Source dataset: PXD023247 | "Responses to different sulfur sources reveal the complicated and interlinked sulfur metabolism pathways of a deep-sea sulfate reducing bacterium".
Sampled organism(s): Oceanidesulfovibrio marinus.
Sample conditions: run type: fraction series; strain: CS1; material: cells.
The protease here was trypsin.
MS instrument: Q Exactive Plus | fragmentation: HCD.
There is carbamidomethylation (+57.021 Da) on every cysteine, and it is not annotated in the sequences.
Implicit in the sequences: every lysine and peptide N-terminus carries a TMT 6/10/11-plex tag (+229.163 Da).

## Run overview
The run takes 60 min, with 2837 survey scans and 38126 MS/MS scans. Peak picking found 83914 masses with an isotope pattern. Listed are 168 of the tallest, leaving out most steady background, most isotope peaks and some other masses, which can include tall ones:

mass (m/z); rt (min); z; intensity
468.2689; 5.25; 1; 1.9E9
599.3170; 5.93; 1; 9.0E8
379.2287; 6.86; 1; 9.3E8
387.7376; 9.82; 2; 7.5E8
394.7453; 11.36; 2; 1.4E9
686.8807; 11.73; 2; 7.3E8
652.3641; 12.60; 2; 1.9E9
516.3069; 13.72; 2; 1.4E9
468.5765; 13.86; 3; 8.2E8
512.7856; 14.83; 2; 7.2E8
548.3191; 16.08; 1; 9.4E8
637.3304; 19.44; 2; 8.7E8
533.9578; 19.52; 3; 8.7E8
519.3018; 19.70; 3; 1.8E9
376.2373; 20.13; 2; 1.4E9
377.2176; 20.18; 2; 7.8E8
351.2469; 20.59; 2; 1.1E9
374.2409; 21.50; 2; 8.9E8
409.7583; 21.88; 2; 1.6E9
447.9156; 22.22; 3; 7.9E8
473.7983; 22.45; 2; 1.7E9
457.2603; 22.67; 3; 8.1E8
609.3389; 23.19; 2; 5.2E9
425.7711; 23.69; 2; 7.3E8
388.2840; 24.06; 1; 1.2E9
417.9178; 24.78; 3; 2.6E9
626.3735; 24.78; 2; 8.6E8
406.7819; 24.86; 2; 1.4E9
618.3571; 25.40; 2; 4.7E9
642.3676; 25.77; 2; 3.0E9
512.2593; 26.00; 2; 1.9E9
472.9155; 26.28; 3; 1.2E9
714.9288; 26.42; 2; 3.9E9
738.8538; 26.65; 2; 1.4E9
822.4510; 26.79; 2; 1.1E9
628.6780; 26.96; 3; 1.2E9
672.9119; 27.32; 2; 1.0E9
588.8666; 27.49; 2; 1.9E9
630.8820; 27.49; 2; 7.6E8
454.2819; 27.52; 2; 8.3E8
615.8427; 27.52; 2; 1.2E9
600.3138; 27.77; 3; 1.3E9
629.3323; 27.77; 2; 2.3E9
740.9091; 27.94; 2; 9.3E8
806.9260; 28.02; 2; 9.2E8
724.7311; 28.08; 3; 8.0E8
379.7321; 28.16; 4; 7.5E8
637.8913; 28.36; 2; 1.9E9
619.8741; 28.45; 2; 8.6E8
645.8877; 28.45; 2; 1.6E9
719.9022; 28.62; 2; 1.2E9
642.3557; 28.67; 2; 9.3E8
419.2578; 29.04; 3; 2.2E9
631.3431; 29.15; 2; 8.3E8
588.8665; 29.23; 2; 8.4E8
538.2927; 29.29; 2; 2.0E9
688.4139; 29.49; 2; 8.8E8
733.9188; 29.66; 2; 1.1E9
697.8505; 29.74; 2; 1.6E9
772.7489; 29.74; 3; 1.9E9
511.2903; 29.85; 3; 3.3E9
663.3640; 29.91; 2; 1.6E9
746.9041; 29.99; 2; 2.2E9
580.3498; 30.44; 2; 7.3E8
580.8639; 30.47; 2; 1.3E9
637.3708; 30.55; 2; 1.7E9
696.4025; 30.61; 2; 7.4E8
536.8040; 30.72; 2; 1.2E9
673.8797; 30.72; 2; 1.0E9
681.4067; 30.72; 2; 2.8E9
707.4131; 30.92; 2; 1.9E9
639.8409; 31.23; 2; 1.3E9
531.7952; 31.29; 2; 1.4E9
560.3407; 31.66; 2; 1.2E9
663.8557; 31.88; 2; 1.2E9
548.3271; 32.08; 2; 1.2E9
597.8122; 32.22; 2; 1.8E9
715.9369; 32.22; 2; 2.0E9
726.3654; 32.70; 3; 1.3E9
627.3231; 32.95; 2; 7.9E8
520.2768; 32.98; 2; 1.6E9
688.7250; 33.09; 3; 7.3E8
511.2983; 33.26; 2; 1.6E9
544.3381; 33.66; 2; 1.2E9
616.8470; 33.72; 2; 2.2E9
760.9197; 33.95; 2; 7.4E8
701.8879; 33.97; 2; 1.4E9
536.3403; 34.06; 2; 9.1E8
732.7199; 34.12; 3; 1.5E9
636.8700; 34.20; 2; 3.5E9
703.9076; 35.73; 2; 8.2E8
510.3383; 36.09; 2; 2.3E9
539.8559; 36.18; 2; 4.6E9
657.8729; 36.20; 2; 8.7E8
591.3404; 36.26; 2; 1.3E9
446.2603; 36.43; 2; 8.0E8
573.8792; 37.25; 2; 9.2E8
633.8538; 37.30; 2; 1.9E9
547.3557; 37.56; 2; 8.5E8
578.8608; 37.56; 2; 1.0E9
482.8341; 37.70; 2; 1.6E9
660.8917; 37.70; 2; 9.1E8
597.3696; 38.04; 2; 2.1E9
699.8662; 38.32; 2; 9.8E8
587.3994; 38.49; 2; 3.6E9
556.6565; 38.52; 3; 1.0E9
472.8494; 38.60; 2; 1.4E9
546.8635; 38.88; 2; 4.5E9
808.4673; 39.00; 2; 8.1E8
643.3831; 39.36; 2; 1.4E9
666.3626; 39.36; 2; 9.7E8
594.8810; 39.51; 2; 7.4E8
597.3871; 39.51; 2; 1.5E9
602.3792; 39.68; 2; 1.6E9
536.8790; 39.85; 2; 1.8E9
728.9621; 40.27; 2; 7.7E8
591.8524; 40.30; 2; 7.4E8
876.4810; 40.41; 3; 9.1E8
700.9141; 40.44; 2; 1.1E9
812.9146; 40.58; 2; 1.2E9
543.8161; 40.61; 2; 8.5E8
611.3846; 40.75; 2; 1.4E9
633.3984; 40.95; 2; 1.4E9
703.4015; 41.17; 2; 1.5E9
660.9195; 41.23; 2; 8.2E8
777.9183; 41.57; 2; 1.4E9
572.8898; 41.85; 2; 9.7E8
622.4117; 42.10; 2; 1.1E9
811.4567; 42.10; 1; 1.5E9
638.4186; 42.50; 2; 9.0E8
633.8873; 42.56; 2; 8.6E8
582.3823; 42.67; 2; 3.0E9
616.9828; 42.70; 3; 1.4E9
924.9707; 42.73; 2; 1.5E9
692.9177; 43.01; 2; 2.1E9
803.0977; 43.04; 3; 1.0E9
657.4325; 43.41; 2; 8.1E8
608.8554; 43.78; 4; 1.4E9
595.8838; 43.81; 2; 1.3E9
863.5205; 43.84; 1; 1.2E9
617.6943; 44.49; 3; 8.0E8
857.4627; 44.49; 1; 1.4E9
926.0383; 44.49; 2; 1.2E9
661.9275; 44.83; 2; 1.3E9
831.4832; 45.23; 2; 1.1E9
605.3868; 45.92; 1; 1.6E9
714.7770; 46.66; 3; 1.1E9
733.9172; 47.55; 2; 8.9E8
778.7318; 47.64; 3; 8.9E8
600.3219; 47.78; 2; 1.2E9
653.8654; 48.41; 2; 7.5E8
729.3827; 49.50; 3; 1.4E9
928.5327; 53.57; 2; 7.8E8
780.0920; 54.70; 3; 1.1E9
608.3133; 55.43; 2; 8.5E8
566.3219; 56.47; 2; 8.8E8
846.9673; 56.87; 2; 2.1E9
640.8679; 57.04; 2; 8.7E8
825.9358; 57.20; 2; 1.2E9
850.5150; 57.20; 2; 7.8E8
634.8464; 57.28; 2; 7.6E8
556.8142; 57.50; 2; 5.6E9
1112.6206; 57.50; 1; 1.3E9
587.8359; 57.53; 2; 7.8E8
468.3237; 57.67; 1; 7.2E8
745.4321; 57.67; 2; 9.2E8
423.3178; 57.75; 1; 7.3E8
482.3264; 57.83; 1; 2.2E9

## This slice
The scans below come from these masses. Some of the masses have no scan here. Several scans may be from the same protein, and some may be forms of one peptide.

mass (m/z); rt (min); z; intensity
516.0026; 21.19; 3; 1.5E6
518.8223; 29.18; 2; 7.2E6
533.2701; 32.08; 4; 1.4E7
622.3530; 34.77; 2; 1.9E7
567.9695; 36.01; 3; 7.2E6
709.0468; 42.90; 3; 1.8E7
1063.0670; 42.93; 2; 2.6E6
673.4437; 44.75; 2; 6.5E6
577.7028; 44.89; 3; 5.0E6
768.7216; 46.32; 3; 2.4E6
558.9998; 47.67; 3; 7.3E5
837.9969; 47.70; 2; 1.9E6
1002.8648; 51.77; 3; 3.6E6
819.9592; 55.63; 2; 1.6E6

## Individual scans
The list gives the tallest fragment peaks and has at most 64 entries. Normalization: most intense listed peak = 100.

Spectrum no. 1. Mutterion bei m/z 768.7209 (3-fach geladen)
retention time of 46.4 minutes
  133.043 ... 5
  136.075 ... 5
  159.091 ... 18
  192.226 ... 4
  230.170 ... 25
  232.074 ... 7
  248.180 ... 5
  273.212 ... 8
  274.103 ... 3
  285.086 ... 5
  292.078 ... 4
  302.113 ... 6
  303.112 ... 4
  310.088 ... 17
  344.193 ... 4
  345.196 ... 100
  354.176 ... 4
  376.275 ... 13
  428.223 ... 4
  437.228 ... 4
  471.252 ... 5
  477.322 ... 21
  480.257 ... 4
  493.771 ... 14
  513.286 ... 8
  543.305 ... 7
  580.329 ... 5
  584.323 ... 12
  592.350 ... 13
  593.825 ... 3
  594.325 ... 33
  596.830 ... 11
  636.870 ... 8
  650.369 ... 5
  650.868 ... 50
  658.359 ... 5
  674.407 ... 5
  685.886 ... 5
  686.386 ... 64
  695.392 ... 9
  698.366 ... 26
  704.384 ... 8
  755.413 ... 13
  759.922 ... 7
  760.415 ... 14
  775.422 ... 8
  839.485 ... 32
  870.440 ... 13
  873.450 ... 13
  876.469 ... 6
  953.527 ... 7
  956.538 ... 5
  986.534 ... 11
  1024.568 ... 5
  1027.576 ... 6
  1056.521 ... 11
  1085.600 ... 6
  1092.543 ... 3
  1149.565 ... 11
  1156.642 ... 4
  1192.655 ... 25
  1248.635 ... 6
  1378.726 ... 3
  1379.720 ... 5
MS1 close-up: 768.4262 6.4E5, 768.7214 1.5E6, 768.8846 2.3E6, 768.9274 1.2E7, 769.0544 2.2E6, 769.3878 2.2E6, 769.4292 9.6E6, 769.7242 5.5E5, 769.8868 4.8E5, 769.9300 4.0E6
Annotation: {"376.28": "y1", "477.32": "y2", "592.35": "y3", "755.41": "y4", "870.44": "y5", "1056.52": "y6", "704.38": "b4", "775.42": "b5", "876.47": "b6", "1092.54": "b8", "1149.57": "b9", "1248.64": "b10", "274.10": "internal TDG", "136.08": "immonium Y", "159.09": "immonium W", "230.17": "intact tag"}
What it could be: {"LTMEATTDGVWDYDTK": "99%"}

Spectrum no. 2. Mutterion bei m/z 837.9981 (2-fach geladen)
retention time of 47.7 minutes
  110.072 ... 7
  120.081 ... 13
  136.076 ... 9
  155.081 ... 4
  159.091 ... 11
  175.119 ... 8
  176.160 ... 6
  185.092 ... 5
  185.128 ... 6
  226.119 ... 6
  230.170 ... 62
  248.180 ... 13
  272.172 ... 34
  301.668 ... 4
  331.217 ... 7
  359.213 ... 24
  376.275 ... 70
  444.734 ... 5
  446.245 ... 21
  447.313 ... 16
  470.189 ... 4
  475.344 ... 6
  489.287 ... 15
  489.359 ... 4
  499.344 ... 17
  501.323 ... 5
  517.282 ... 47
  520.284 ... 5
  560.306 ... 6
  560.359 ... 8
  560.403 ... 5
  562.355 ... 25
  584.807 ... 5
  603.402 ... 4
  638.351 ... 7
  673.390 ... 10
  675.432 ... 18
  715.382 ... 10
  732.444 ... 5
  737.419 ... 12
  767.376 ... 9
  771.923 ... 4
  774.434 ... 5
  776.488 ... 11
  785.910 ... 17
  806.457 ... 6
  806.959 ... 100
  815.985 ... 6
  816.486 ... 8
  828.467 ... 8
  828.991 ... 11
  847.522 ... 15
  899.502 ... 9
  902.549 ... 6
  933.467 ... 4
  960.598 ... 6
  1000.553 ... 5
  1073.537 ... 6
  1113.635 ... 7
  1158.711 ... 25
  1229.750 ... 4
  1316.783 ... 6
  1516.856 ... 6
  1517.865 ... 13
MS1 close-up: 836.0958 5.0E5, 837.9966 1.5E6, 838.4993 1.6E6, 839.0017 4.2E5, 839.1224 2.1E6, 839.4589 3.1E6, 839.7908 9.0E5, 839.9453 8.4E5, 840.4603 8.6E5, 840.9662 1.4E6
Annotation: {"376.28": "y1", "562.36": "y2", "675.43": "y3", "776.49": "y4", "847.52": "y5", "960.60": "y6", "1158.71": "y8", "1229.75": "y9", "1316.78": "y10", "359.21": "b1", "446.25": "b2", "517.28": "b3", "715.38": "b5", "828.47": "b6", "899.50": "b7", "1000.55": "b8", "1113.64": "b9", "331.22": "a1", "489.29": "a3", "828.99": "precursor-18^2", "185.13": "internal IA", "159.09": "immonium W", "230.17": "intact tag"}
What it could be: {"ESAPTIATLWK": "99%"}

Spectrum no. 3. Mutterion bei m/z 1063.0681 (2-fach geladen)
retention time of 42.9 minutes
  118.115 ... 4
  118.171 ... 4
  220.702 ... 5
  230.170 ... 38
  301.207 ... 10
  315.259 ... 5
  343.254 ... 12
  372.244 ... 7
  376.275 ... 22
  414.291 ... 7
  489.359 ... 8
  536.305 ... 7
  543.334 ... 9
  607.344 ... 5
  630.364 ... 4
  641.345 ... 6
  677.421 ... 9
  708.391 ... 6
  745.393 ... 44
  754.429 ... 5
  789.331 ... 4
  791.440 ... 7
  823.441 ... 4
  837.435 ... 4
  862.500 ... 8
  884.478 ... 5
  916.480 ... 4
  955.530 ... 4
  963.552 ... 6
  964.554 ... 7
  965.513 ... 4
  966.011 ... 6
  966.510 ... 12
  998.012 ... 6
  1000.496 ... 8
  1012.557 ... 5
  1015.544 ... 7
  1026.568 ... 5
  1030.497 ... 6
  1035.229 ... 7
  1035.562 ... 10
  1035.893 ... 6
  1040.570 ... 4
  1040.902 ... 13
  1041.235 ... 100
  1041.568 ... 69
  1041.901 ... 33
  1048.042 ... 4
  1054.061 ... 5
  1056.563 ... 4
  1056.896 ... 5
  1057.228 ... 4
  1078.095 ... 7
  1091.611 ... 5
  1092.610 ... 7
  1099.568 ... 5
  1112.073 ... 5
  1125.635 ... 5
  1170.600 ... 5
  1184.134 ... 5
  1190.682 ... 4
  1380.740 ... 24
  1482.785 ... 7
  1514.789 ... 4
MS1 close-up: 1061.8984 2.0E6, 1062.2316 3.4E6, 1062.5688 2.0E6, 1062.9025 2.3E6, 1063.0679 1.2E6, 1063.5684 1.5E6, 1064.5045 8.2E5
Annotation: {"376.28": "y1", "536.31": "y2", "607.34": "y3", "708.39": "y4", "837.44": "y5", "1000.50": "y6", "1099.57": "y7", "1170.60": "y8", "1380.74": "y10", "343.25": "b1", "414.29": "b2", "543.33": "b3", "630.36": "b4", "745.39": "b5", "955.53": "b7", "1026.57": "b8", "1125.64": "b9", "315.26": "a1", "1054.06": "precursor-18^2", "230.17": "intact tag"}
What it could be: {"IAESDPIAVYETACK": "99%"}

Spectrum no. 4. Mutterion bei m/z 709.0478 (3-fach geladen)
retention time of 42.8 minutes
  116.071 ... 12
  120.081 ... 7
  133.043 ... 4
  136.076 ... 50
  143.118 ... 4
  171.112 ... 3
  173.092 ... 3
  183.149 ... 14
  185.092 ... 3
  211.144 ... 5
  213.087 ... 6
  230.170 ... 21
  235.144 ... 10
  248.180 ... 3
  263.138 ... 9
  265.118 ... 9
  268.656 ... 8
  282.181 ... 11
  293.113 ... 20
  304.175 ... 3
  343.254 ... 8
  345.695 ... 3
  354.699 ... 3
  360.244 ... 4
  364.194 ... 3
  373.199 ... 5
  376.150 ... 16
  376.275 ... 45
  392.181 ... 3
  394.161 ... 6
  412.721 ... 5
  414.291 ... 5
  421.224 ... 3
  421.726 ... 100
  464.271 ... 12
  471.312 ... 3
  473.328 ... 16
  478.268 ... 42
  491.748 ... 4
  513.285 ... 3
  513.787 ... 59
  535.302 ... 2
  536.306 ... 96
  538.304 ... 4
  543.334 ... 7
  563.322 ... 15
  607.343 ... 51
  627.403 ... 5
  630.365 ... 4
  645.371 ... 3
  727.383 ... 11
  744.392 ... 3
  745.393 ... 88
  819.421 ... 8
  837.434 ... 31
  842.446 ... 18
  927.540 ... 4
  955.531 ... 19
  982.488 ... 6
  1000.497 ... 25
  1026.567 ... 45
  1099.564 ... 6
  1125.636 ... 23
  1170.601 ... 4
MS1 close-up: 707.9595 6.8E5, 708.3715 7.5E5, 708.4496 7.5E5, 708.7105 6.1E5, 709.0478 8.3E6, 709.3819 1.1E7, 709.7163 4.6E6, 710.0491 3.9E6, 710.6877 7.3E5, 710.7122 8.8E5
The same neutral mass as scan 3, in a different charge state and at about the same time. Shared peaks include scan 3's b9, y1, y2, y3, y5, y6, y7 and y8.
Annotation: {"376.28": "y1", "536.31": "y2", "268.66": "y2^2", "607.34": "y3", "304.18": "y3^2", "354.70": "y4^2", "837.43": "y5", "1000.50": "y6", "1099.56": "y7", "1170.60": "y8", "343.25": "b1", "414.29": "b2", "543.33": "b3", "630.37": "b4", "745.39": "b5", "842.45": "b6", "955.53": "b7", "1026.57": "b8", "1125.64": "b9", "345.70": "y4-18^2", "819.42": "y5-18", "982.49": "y6-18", "491.75": "y6-18^2", "727.38": "b5-18", "927.54": "a7", "143.12": "internal AV-28", "171.11": "internal AV", "173.09": "internal TA", "183.15": "internal PI-28", "185.09": "internal DP-28", "211.14": "internal PI", "213.09": "internal DP", "235.14": "internal VY-28", "263.14": "internal VY", "265.12": "internal YE-28", "282.18": "internal PIA", "293.11": "internal YE", "376.15": "internal YET-18", "392.18": "internal VYE", "394.16": "internal YET", "133.04": "immonium C(cam)", "136.08": "immonium Y", "230.17": "intact tag"}
What it could be: {"IAESDPIAVYETACK": "99%"}

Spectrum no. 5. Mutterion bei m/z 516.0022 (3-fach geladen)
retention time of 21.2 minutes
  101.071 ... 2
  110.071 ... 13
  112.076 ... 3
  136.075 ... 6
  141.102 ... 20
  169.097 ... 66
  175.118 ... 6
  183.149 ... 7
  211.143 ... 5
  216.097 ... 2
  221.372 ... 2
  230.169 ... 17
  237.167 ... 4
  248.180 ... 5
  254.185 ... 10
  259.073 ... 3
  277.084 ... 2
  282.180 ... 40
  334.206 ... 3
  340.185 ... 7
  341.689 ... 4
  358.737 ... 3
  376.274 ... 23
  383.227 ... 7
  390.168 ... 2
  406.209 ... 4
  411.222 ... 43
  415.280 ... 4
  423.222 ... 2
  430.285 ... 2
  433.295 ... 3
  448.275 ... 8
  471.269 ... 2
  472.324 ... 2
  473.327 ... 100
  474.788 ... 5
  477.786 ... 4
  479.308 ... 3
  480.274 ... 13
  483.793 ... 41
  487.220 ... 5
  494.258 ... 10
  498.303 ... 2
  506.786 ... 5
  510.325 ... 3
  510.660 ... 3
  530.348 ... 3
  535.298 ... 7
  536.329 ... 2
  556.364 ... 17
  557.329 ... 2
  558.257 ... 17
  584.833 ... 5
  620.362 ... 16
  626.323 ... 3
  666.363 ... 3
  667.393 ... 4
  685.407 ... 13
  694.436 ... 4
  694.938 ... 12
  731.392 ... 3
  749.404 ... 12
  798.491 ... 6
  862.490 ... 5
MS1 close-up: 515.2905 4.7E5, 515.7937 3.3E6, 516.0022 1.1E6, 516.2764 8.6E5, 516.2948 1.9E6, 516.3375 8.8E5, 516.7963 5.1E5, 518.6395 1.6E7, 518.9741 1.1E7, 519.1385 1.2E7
Annotation: {"376.27": "y1", "433.30": "y2", "556.36": "b3", "685.41": "b4", "667.39": "b4-18", "415.28": "a2", "510.33": "precursor-17^3", "230.17": "intact tag", "510.66": "precursor-17^3+i"}
What it could be: {"NVLEKAGK": "45%"}

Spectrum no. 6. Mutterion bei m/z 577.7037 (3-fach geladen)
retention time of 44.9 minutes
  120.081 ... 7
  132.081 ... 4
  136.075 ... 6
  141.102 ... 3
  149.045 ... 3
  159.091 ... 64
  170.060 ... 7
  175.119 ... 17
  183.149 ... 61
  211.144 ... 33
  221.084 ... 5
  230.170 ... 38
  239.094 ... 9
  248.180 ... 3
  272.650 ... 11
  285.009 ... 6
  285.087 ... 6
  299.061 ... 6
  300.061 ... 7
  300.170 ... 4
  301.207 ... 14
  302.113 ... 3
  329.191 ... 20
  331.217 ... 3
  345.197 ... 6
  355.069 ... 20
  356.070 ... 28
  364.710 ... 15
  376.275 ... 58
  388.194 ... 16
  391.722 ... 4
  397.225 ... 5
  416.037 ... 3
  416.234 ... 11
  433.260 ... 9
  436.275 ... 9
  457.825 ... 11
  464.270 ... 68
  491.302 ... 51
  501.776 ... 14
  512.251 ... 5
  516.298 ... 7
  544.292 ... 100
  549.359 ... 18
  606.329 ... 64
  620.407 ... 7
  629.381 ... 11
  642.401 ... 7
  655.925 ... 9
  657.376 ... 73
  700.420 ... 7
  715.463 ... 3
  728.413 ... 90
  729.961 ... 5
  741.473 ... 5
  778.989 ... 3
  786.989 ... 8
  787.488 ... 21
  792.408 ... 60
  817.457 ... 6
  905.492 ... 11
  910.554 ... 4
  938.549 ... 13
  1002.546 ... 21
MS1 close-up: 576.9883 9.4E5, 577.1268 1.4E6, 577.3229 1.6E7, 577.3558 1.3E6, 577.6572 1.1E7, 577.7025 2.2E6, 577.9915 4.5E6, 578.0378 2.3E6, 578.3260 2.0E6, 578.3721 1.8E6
Annotation: {"175.12": "y1", "817.46": "y7", "331.22": "b1", "457.83": "b4^2", "620.41": "b7^2", "655.93": "b8^2", "778.99": "b10^2", "120.08": "immonium F", "230.17": "intact tag"}
What it could be: {"TILKPVEAFVR": "90%"}
Likely co-fragmented peptide: DAQLAPLWDDK, charge 3, m/z 577.32; its peaks: y1 376.28, b2 416.23, y2 491.30, b3 544.29, y3 606.33, b4 657.38, b5 728.41, y4 792.41, y5 905.49, b7 938.55, y6 1002.55

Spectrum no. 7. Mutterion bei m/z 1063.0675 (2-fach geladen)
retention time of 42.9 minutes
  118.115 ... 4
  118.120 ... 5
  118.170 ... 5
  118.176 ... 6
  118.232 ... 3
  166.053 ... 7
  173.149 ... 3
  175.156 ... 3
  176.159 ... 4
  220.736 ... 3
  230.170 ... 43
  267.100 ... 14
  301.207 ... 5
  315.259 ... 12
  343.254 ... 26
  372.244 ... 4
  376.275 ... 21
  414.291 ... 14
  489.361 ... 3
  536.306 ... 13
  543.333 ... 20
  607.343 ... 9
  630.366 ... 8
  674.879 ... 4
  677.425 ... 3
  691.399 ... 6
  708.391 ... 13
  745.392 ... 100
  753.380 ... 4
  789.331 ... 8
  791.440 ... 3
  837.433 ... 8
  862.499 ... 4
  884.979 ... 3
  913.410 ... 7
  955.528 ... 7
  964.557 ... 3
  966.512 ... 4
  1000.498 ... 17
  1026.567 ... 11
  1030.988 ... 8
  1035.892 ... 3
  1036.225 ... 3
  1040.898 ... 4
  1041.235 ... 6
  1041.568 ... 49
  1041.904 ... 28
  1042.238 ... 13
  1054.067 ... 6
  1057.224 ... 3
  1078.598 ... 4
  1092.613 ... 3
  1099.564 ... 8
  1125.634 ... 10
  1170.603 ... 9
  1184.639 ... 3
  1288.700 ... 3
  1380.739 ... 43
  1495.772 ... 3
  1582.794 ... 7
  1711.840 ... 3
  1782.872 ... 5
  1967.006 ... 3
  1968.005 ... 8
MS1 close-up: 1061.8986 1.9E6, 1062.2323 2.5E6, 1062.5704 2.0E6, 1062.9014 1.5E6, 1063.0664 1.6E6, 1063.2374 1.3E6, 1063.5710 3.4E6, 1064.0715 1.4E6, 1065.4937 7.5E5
Same neutral mass as scan 4, at another charge and at about the same time. Recurring here: scan 4's b9, y1, y2, y3, y5, y6, y7 and y8.
Annotation: {"376.28": "y1", "536.31": "y2", "607.34": "y3", "708.39": "y4", "837.43": "y5", "1000.50": "y6", "1099.56": "y7", "1170.60": "y8", "1380.74": "y10", "1495.77": "y11", "1582.79": "y12", "1711.84": "y13", "1782.87": "y14", "343.25": "b1", "414.29": "b2", "543.33": "b3", "630.37": "b4", "745.39": "b5", "955.53": "b7", "1026.57": "b8", "1125.63": "b9", "1288.70": "b10", "315.26": "a1", "1054.07": "precursor-18^2", "230.17": "intact tag"}
What it could be: {"IAESDPIAVYETACK": "99%"}

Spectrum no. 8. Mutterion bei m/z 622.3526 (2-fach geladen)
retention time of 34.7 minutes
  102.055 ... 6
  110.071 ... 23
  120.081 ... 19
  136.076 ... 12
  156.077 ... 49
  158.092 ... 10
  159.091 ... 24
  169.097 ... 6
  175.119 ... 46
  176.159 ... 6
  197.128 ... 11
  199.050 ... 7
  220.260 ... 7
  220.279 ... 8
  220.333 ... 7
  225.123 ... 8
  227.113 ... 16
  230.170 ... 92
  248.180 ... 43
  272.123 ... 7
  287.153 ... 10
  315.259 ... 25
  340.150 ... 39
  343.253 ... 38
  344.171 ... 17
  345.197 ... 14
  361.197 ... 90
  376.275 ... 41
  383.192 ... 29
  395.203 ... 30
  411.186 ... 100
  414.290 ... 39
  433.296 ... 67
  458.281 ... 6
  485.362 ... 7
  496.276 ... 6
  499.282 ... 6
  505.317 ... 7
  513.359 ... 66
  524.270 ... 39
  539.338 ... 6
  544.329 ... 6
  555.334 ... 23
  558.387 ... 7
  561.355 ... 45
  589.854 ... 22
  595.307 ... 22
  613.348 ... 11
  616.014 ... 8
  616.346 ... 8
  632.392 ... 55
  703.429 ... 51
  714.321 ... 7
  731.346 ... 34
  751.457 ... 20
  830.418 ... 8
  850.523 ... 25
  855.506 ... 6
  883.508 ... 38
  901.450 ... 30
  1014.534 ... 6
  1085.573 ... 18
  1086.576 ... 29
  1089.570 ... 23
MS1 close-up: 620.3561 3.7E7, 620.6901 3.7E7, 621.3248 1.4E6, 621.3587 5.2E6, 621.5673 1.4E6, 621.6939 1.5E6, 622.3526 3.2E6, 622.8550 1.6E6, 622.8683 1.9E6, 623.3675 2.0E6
Annotation: {"175.12": "y1", "361.20": "y2", "731.35": "y6", "830.42": "y7", "901.45": "y8", "343.25": "b1", "414.29": "b2", "513.36": "b3", "883.51": "b7", "158.09": "y1-17", "344.17": "y2-17", "714.32": "y6-17", "315.26": "a1", "485.36": "a3", "855.51": "a7", "613.35": "precursor-18^2", "102.06": "immonium E", "159.09": "immonium W", "230.17": "intact tag"}
What it could be: {"IAVPSGEWR": "99%"}

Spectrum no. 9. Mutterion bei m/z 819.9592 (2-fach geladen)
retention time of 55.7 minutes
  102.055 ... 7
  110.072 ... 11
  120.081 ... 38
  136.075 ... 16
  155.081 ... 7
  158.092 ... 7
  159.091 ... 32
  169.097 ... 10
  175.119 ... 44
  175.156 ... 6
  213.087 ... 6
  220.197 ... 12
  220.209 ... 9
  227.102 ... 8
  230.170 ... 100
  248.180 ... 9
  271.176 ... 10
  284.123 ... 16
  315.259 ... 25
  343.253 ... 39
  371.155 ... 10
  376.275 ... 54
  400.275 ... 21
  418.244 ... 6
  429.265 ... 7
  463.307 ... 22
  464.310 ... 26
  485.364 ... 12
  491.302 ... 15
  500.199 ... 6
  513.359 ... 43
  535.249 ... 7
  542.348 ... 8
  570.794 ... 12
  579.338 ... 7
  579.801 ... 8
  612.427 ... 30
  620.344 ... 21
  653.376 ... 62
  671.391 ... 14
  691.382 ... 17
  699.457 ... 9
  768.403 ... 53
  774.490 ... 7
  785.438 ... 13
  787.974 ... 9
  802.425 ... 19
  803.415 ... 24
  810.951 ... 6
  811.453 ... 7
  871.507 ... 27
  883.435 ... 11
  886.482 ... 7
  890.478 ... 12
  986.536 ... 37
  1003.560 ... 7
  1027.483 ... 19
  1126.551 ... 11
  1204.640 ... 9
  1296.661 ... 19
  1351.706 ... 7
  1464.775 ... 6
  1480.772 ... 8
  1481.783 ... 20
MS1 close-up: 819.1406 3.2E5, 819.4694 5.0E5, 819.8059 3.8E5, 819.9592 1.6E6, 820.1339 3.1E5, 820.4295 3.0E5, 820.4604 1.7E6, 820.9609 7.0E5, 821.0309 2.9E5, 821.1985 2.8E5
Annotation: {"175.12": "y1", "653.38": "y5", "768.40": "y6", "883.44": "y7", "1027.48": "y9", "1126.55": "y10", "1296.66": "y12", "343.25": "b1", "400.28": "b2", "513.36": "b3", "612.43": "b4", "699.46": "b5", "871.51": "b7", "986.54": "b8", "1204.64": "b10", "1351.71": "b11", "158.09": "y1-17", "271.18": "y2-17", "418.24": "y3-17", "315.26": "a1", "485.36": "a3", "810.95": "precursor-18^2", "120.08": "immonium F", "230.17": "intact tag", "811.45": "precursor-18^2+i"}
What it could be: {"LGLVSGN(+0.98)DFAFLR": "99%"}

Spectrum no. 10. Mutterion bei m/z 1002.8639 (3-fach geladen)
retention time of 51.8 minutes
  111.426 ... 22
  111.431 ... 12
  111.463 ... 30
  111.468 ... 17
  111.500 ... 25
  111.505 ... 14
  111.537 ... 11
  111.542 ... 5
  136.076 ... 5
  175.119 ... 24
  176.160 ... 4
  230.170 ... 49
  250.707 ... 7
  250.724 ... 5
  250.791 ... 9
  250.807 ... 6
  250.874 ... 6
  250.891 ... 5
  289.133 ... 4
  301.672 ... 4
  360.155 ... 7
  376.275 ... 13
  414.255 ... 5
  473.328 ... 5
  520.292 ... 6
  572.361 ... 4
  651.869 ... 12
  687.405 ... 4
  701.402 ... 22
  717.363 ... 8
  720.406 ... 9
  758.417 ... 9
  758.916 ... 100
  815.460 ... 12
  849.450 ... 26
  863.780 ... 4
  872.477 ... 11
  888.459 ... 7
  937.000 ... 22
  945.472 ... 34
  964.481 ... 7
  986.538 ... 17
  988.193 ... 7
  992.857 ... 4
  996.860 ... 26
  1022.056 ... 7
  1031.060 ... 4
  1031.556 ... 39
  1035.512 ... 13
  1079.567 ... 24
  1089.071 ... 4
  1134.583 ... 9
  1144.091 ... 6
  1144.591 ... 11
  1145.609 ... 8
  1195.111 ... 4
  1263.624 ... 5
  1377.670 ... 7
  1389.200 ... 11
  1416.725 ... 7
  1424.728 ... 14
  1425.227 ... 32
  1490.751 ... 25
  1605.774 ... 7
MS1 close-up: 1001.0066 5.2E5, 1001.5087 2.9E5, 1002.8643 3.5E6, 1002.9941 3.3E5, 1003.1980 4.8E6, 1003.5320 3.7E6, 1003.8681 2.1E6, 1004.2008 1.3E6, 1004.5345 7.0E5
Annotation: {"175.12": "y1", "520.29": "y4", "720.41": "y6", "849.45": "y7", "964.48": "y8", "1035.51": "y9", "1134.58": "y10", "1263.62": "y11", "1377.67": "y12", "1490.75": "y13", "1605.77": "y14", "1031.56": "y16^2", "1089.07": "y17^2", "1145.61": "y18^2", "414.26": "b2", "717.36": "b5", "945.47": "b7", "651.87": "b8^2", "701.40": "b9^2", "758.92": "b10^2", "815.46": "b11^2", "872.48": "b12^2", "937.00": "b13^2", "986.54": "b14^2", "1022.06": "b15^2", "1079.57": "b16^2", "1144.09": "b17^2", "1416.73": "b22^2", "289.13": "y2-17", "301.67": "y5-17^2", "996.86": "precursor-18^3", "572.36": "internal DKV", "230.17": "intact tag", "1144.59": "b17^2+i"}
What it could be: {"PSSSELDKVDLNEVADETVTLMR": "99%"}

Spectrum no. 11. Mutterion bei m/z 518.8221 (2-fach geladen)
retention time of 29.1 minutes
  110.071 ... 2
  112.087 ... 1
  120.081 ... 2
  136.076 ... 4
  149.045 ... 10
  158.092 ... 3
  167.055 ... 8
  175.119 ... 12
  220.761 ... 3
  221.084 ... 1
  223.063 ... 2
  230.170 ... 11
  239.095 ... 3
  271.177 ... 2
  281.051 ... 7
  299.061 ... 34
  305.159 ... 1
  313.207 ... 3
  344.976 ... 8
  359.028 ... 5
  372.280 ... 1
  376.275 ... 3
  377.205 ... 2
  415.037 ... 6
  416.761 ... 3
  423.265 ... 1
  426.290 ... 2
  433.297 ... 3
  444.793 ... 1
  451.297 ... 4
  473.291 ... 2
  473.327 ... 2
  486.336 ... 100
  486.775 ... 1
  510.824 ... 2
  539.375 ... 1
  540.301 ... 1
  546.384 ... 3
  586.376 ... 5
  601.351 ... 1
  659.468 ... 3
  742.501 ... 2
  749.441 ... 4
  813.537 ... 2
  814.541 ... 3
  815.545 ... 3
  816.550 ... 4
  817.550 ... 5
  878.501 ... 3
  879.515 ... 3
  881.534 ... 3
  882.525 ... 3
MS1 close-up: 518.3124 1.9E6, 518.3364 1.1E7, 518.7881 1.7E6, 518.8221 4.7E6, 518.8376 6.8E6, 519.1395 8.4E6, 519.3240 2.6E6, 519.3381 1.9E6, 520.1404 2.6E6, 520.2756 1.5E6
Annotation: {"175.12": "y1", "473.29": "b3", "586.38": "b4", "749.44": "b5", "158.09": "y1-17", "271.18": "y2-17", "112.09": "immonium R-17", "136.08": "immonium Y", "230.17": "intact tag"}
What it could be: {"TAALYLR": "90%"}

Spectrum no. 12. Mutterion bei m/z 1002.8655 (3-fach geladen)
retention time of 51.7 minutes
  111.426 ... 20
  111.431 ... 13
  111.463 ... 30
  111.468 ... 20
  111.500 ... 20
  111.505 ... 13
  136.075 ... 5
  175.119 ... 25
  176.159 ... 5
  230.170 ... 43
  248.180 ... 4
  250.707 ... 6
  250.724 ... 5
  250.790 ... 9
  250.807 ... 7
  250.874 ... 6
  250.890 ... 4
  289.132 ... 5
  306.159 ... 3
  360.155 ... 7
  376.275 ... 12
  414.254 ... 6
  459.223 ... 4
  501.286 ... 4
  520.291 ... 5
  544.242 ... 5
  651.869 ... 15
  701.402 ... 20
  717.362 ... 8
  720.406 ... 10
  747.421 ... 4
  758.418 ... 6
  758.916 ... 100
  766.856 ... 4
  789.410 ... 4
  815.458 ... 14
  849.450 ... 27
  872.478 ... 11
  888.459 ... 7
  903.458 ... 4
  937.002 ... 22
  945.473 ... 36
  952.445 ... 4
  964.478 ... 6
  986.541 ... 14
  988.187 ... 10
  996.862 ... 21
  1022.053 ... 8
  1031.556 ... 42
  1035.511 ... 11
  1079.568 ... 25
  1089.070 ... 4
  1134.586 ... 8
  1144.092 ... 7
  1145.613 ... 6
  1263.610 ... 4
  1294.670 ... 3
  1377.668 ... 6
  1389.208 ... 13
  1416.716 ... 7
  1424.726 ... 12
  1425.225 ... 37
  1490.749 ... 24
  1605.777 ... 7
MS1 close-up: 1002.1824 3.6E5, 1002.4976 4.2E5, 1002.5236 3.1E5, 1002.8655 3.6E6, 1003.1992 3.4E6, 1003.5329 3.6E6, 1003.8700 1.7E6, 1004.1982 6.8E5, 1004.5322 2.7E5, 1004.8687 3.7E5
Same precursor as scan 10 and at about the same time. Shared peaks include scan 10's y9, y10, y12, y13, y14, y16^2, y17^2 and y18^2.
Annotation: {"175.12": "y1", "306.16": "y2", "520.29": "y4", "720.41": "y6", "849.45": "y7", "964.48": "y8", "1035.51": "y9", "1134.59": "y10", "1377.67": "y12", "1490.75": "y13", "1605.78": "y14", "1031.56": "y16^2", "1089.07": "y17^2", "1145.61": "y18^2", "414.25": "b2", "501.29": "b3", "717.36": "b5", "945.47": "b7", "651.87": "b8^2", "701.40": "b9^2", "758.92": "b10^2", "815.46": "b11^2", "872.48": "b12^2", "937.00": "b13^2", "986.54": "b14^2", "1022.05": "b15^2", "1079.57": "b16^2", "1144.09": "b17^2", "1294.67": "b20^2", "289.13": "y2-17", "996.86": "precursor-18^3", "230.17": "intact tag"}
What it could be: {"PSSSELDKVDLNEVADETVTLMR": "99%"}

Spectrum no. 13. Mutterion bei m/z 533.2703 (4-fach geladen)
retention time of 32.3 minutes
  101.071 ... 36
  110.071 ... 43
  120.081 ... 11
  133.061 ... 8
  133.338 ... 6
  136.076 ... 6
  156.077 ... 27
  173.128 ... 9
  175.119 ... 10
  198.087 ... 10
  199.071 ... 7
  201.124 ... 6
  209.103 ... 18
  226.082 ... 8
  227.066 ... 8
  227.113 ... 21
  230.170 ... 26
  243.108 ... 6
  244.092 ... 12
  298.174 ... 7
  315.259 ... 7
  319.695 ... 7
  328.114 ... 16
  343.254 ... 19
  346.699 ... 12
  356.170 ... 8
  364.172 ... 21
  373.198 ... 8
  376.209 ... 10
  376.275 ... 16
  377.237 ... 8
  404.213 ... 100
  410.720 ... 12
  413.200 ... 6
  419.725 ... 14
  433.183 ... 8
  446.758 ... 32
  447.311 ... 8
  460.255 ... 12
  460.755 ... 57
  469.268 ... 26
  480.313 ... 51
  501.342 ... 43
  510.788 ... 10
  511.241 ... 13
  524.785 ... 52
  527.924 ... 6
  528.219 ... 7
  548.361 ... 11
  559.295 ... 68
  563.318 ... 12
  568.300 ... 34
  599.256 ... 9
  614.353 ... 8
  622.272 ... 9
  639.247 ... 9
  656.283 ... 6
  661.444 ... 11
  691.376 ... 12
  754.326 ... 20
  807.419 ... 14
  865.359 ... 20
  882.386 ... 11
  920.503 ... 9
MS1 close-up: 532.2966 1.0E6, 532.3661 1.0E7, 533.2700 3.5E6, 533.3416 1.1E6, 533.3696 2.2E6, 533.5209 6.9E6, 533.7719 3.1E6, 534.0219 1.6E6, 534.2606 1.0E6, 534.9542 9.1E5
Annotation: {"156.08": "y1", "227.11": "y2", "364.17": "y3", "511.24": "y4", "754.33": "y6", "882.39": "y7", "343.25": "b1", "480.31": "b2", "346.70": "b4^2", "807.42": "b5", "404.21": "b5^2", "920.50": "b6", "460.76": "b6^2", "524.79": "b7^2", "568.30": "b8^2", "209.10": "y2-18", "622.27": "y5-17", "865.36": "y7-17", "433.18": "y7-17^2", "559.30": "b8-18^2", "315.26": "a1", "173.13": "internal SI-28", "201.12": "internal SI", "244.09": "internal QD", "328.11": "internal PDD", "356.17": "internal FHA", "528.22": "internal DQFH", "656.28": "internal PDDIQS", "101.07": "immonium Q", "110.07": "immonium H", "120.08": "immonium F", "230.17": "intact tag"}
What it could be: {"IHPDDIQSIQDQFHAH": "99%"}

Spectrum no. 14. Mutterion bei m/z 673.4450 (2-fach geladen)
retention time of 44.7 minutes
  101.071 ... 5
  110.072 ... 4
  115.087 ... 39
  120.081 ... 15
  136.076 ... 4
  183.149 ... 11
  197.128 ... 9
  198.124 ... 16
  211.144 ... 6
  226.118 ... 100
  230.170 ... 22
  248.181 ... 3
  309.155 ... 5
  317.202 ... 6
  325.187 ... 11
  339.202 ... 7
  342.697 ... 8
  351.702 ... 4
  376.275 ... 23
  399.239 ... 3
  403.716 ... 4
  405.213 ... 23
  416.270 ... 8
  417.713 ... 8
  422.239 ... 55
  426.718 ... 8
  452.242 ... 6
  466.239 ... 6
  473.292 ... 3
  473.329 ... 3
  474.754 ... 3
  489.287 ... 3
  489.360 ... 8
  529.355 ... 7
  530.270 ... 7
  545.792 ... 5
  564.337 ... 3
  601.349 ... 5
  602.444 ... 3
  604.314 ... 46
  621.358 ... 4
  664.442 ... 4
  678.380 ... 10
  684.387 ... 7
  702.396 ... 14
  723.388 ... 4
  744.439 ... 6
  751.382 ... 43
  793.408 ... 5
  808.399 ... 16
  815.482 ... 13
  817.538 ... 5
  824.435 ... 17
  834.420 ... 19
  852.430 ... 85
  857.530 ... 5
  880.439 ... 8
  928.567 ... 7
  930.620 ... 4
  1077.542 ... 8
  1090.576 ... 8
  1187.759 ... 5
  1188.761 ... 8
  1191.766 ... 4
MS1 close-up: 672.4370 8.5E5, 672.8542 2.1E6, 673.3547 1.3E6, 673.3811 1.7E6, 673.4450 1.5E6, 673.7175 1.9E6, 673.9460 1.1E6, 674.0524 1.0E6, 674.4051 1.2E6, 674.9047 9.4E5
Annotation: {"376.28": "y1", "489.36": "y2", "602.44": "y3", "817.54": "y5", "930.62": "y6", "317.20": "b1", "416.27": "b2", "529.36": "b3", "744.44": "b5", "857.53": "b6", "664.44": "precursor-18^2", "101.07": "immonium Q", "230.17": "intact tag"}
What it could be: {"SVLSQIIK": "90%"}
Likely co-fragmented peptide: GSVQTIIPLSDGGGMK, charge 3, m/z 673.38; its peaks: b3 473.29, y3 564.34, b4 601.35, y4 621.36, y5 678.38, b5 702.40, y6 793.41, b6 815.48, y7 880.44, b7 928.57, y9 1090.58

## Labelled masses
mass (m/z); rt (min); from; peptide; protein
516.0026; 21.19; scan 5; NVLEKAGK (only a guess); histidine kinase (A0A6P1ZC64), if the peptide is right
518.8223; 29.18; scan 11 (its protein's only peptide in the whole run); TAALYLR; Glycosyltransferase family 1 protein (A0ABX6NC37) (rests on one peptide)
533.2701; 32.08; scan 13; IHPDDIQSIQDQFHAH; histidine kinase (A0A6P1ZMP9)
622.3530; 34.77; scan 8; IAVPSGEWR; histidine kinase (A0A6P1ZMP9)
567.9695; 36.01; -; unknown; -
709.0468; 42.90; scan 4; IAESDPIAVYETACK; Tetratricopeptide repeat protein (A0ABX6NLR1)
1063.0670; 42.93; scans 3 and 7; IAESDPIAVYETACK; Tetratricopeptide repeat protein (A0ABX6NLR1)
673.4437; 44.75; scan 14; SVLSQIIK; HAMP domain-containing protein (A0A6P1ZG45)
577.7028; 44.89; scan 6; TILKPVEAFVR; HAMP domain-containing protein (A0A6P1ZG45)
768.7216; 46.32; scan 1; LTMEATTDGVWDYDTK; histidine kinase (A0A6P1ZMP9)
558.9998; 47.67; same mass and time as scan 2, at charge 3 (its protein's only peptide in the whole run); ESAPTIATLWK; Helix-turn-helix transcriptional regulator (A0ABX6NF80) (rests on one peptide)
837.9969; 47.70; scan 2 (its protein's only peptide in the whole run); ESAPTIATLWK; Helix-turn-helix transcriptional regulator (A0ABX6NF80) (rests on one peptide)
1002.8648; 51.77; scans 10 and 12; PSSSELDKVDLNEVADETVTLMR; histidine kinase (A0A6P1ZC64)
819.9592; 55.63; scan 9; LGLVSGN(+0.98)DFAFLR; Tetratricopeptide repeat protein (A0ABX6NLR1)

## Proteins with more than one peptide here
- Scans 1, 8 and 13: 3 peptides of histidine kinase (DQK91_01420, A0A6P1ZMP9). These scans cover residues 203-218, 250-265 and 279-287 of its 819 residues.
- Scans 3, 4, 7 and 9: 2 peptides of Tetratricopeptide repeat protein (E8L03_19970, A0ABX6NLR1). These scans cover residues 58-70 and 105-119 of its 429 residues.
- Scans 6 and 14: 2 peptides of HAMP domain-containing protein (DQK91_13425, A0A6P1ZG45). These scans cover residues 69-79 and 135-142 of its 439 residues.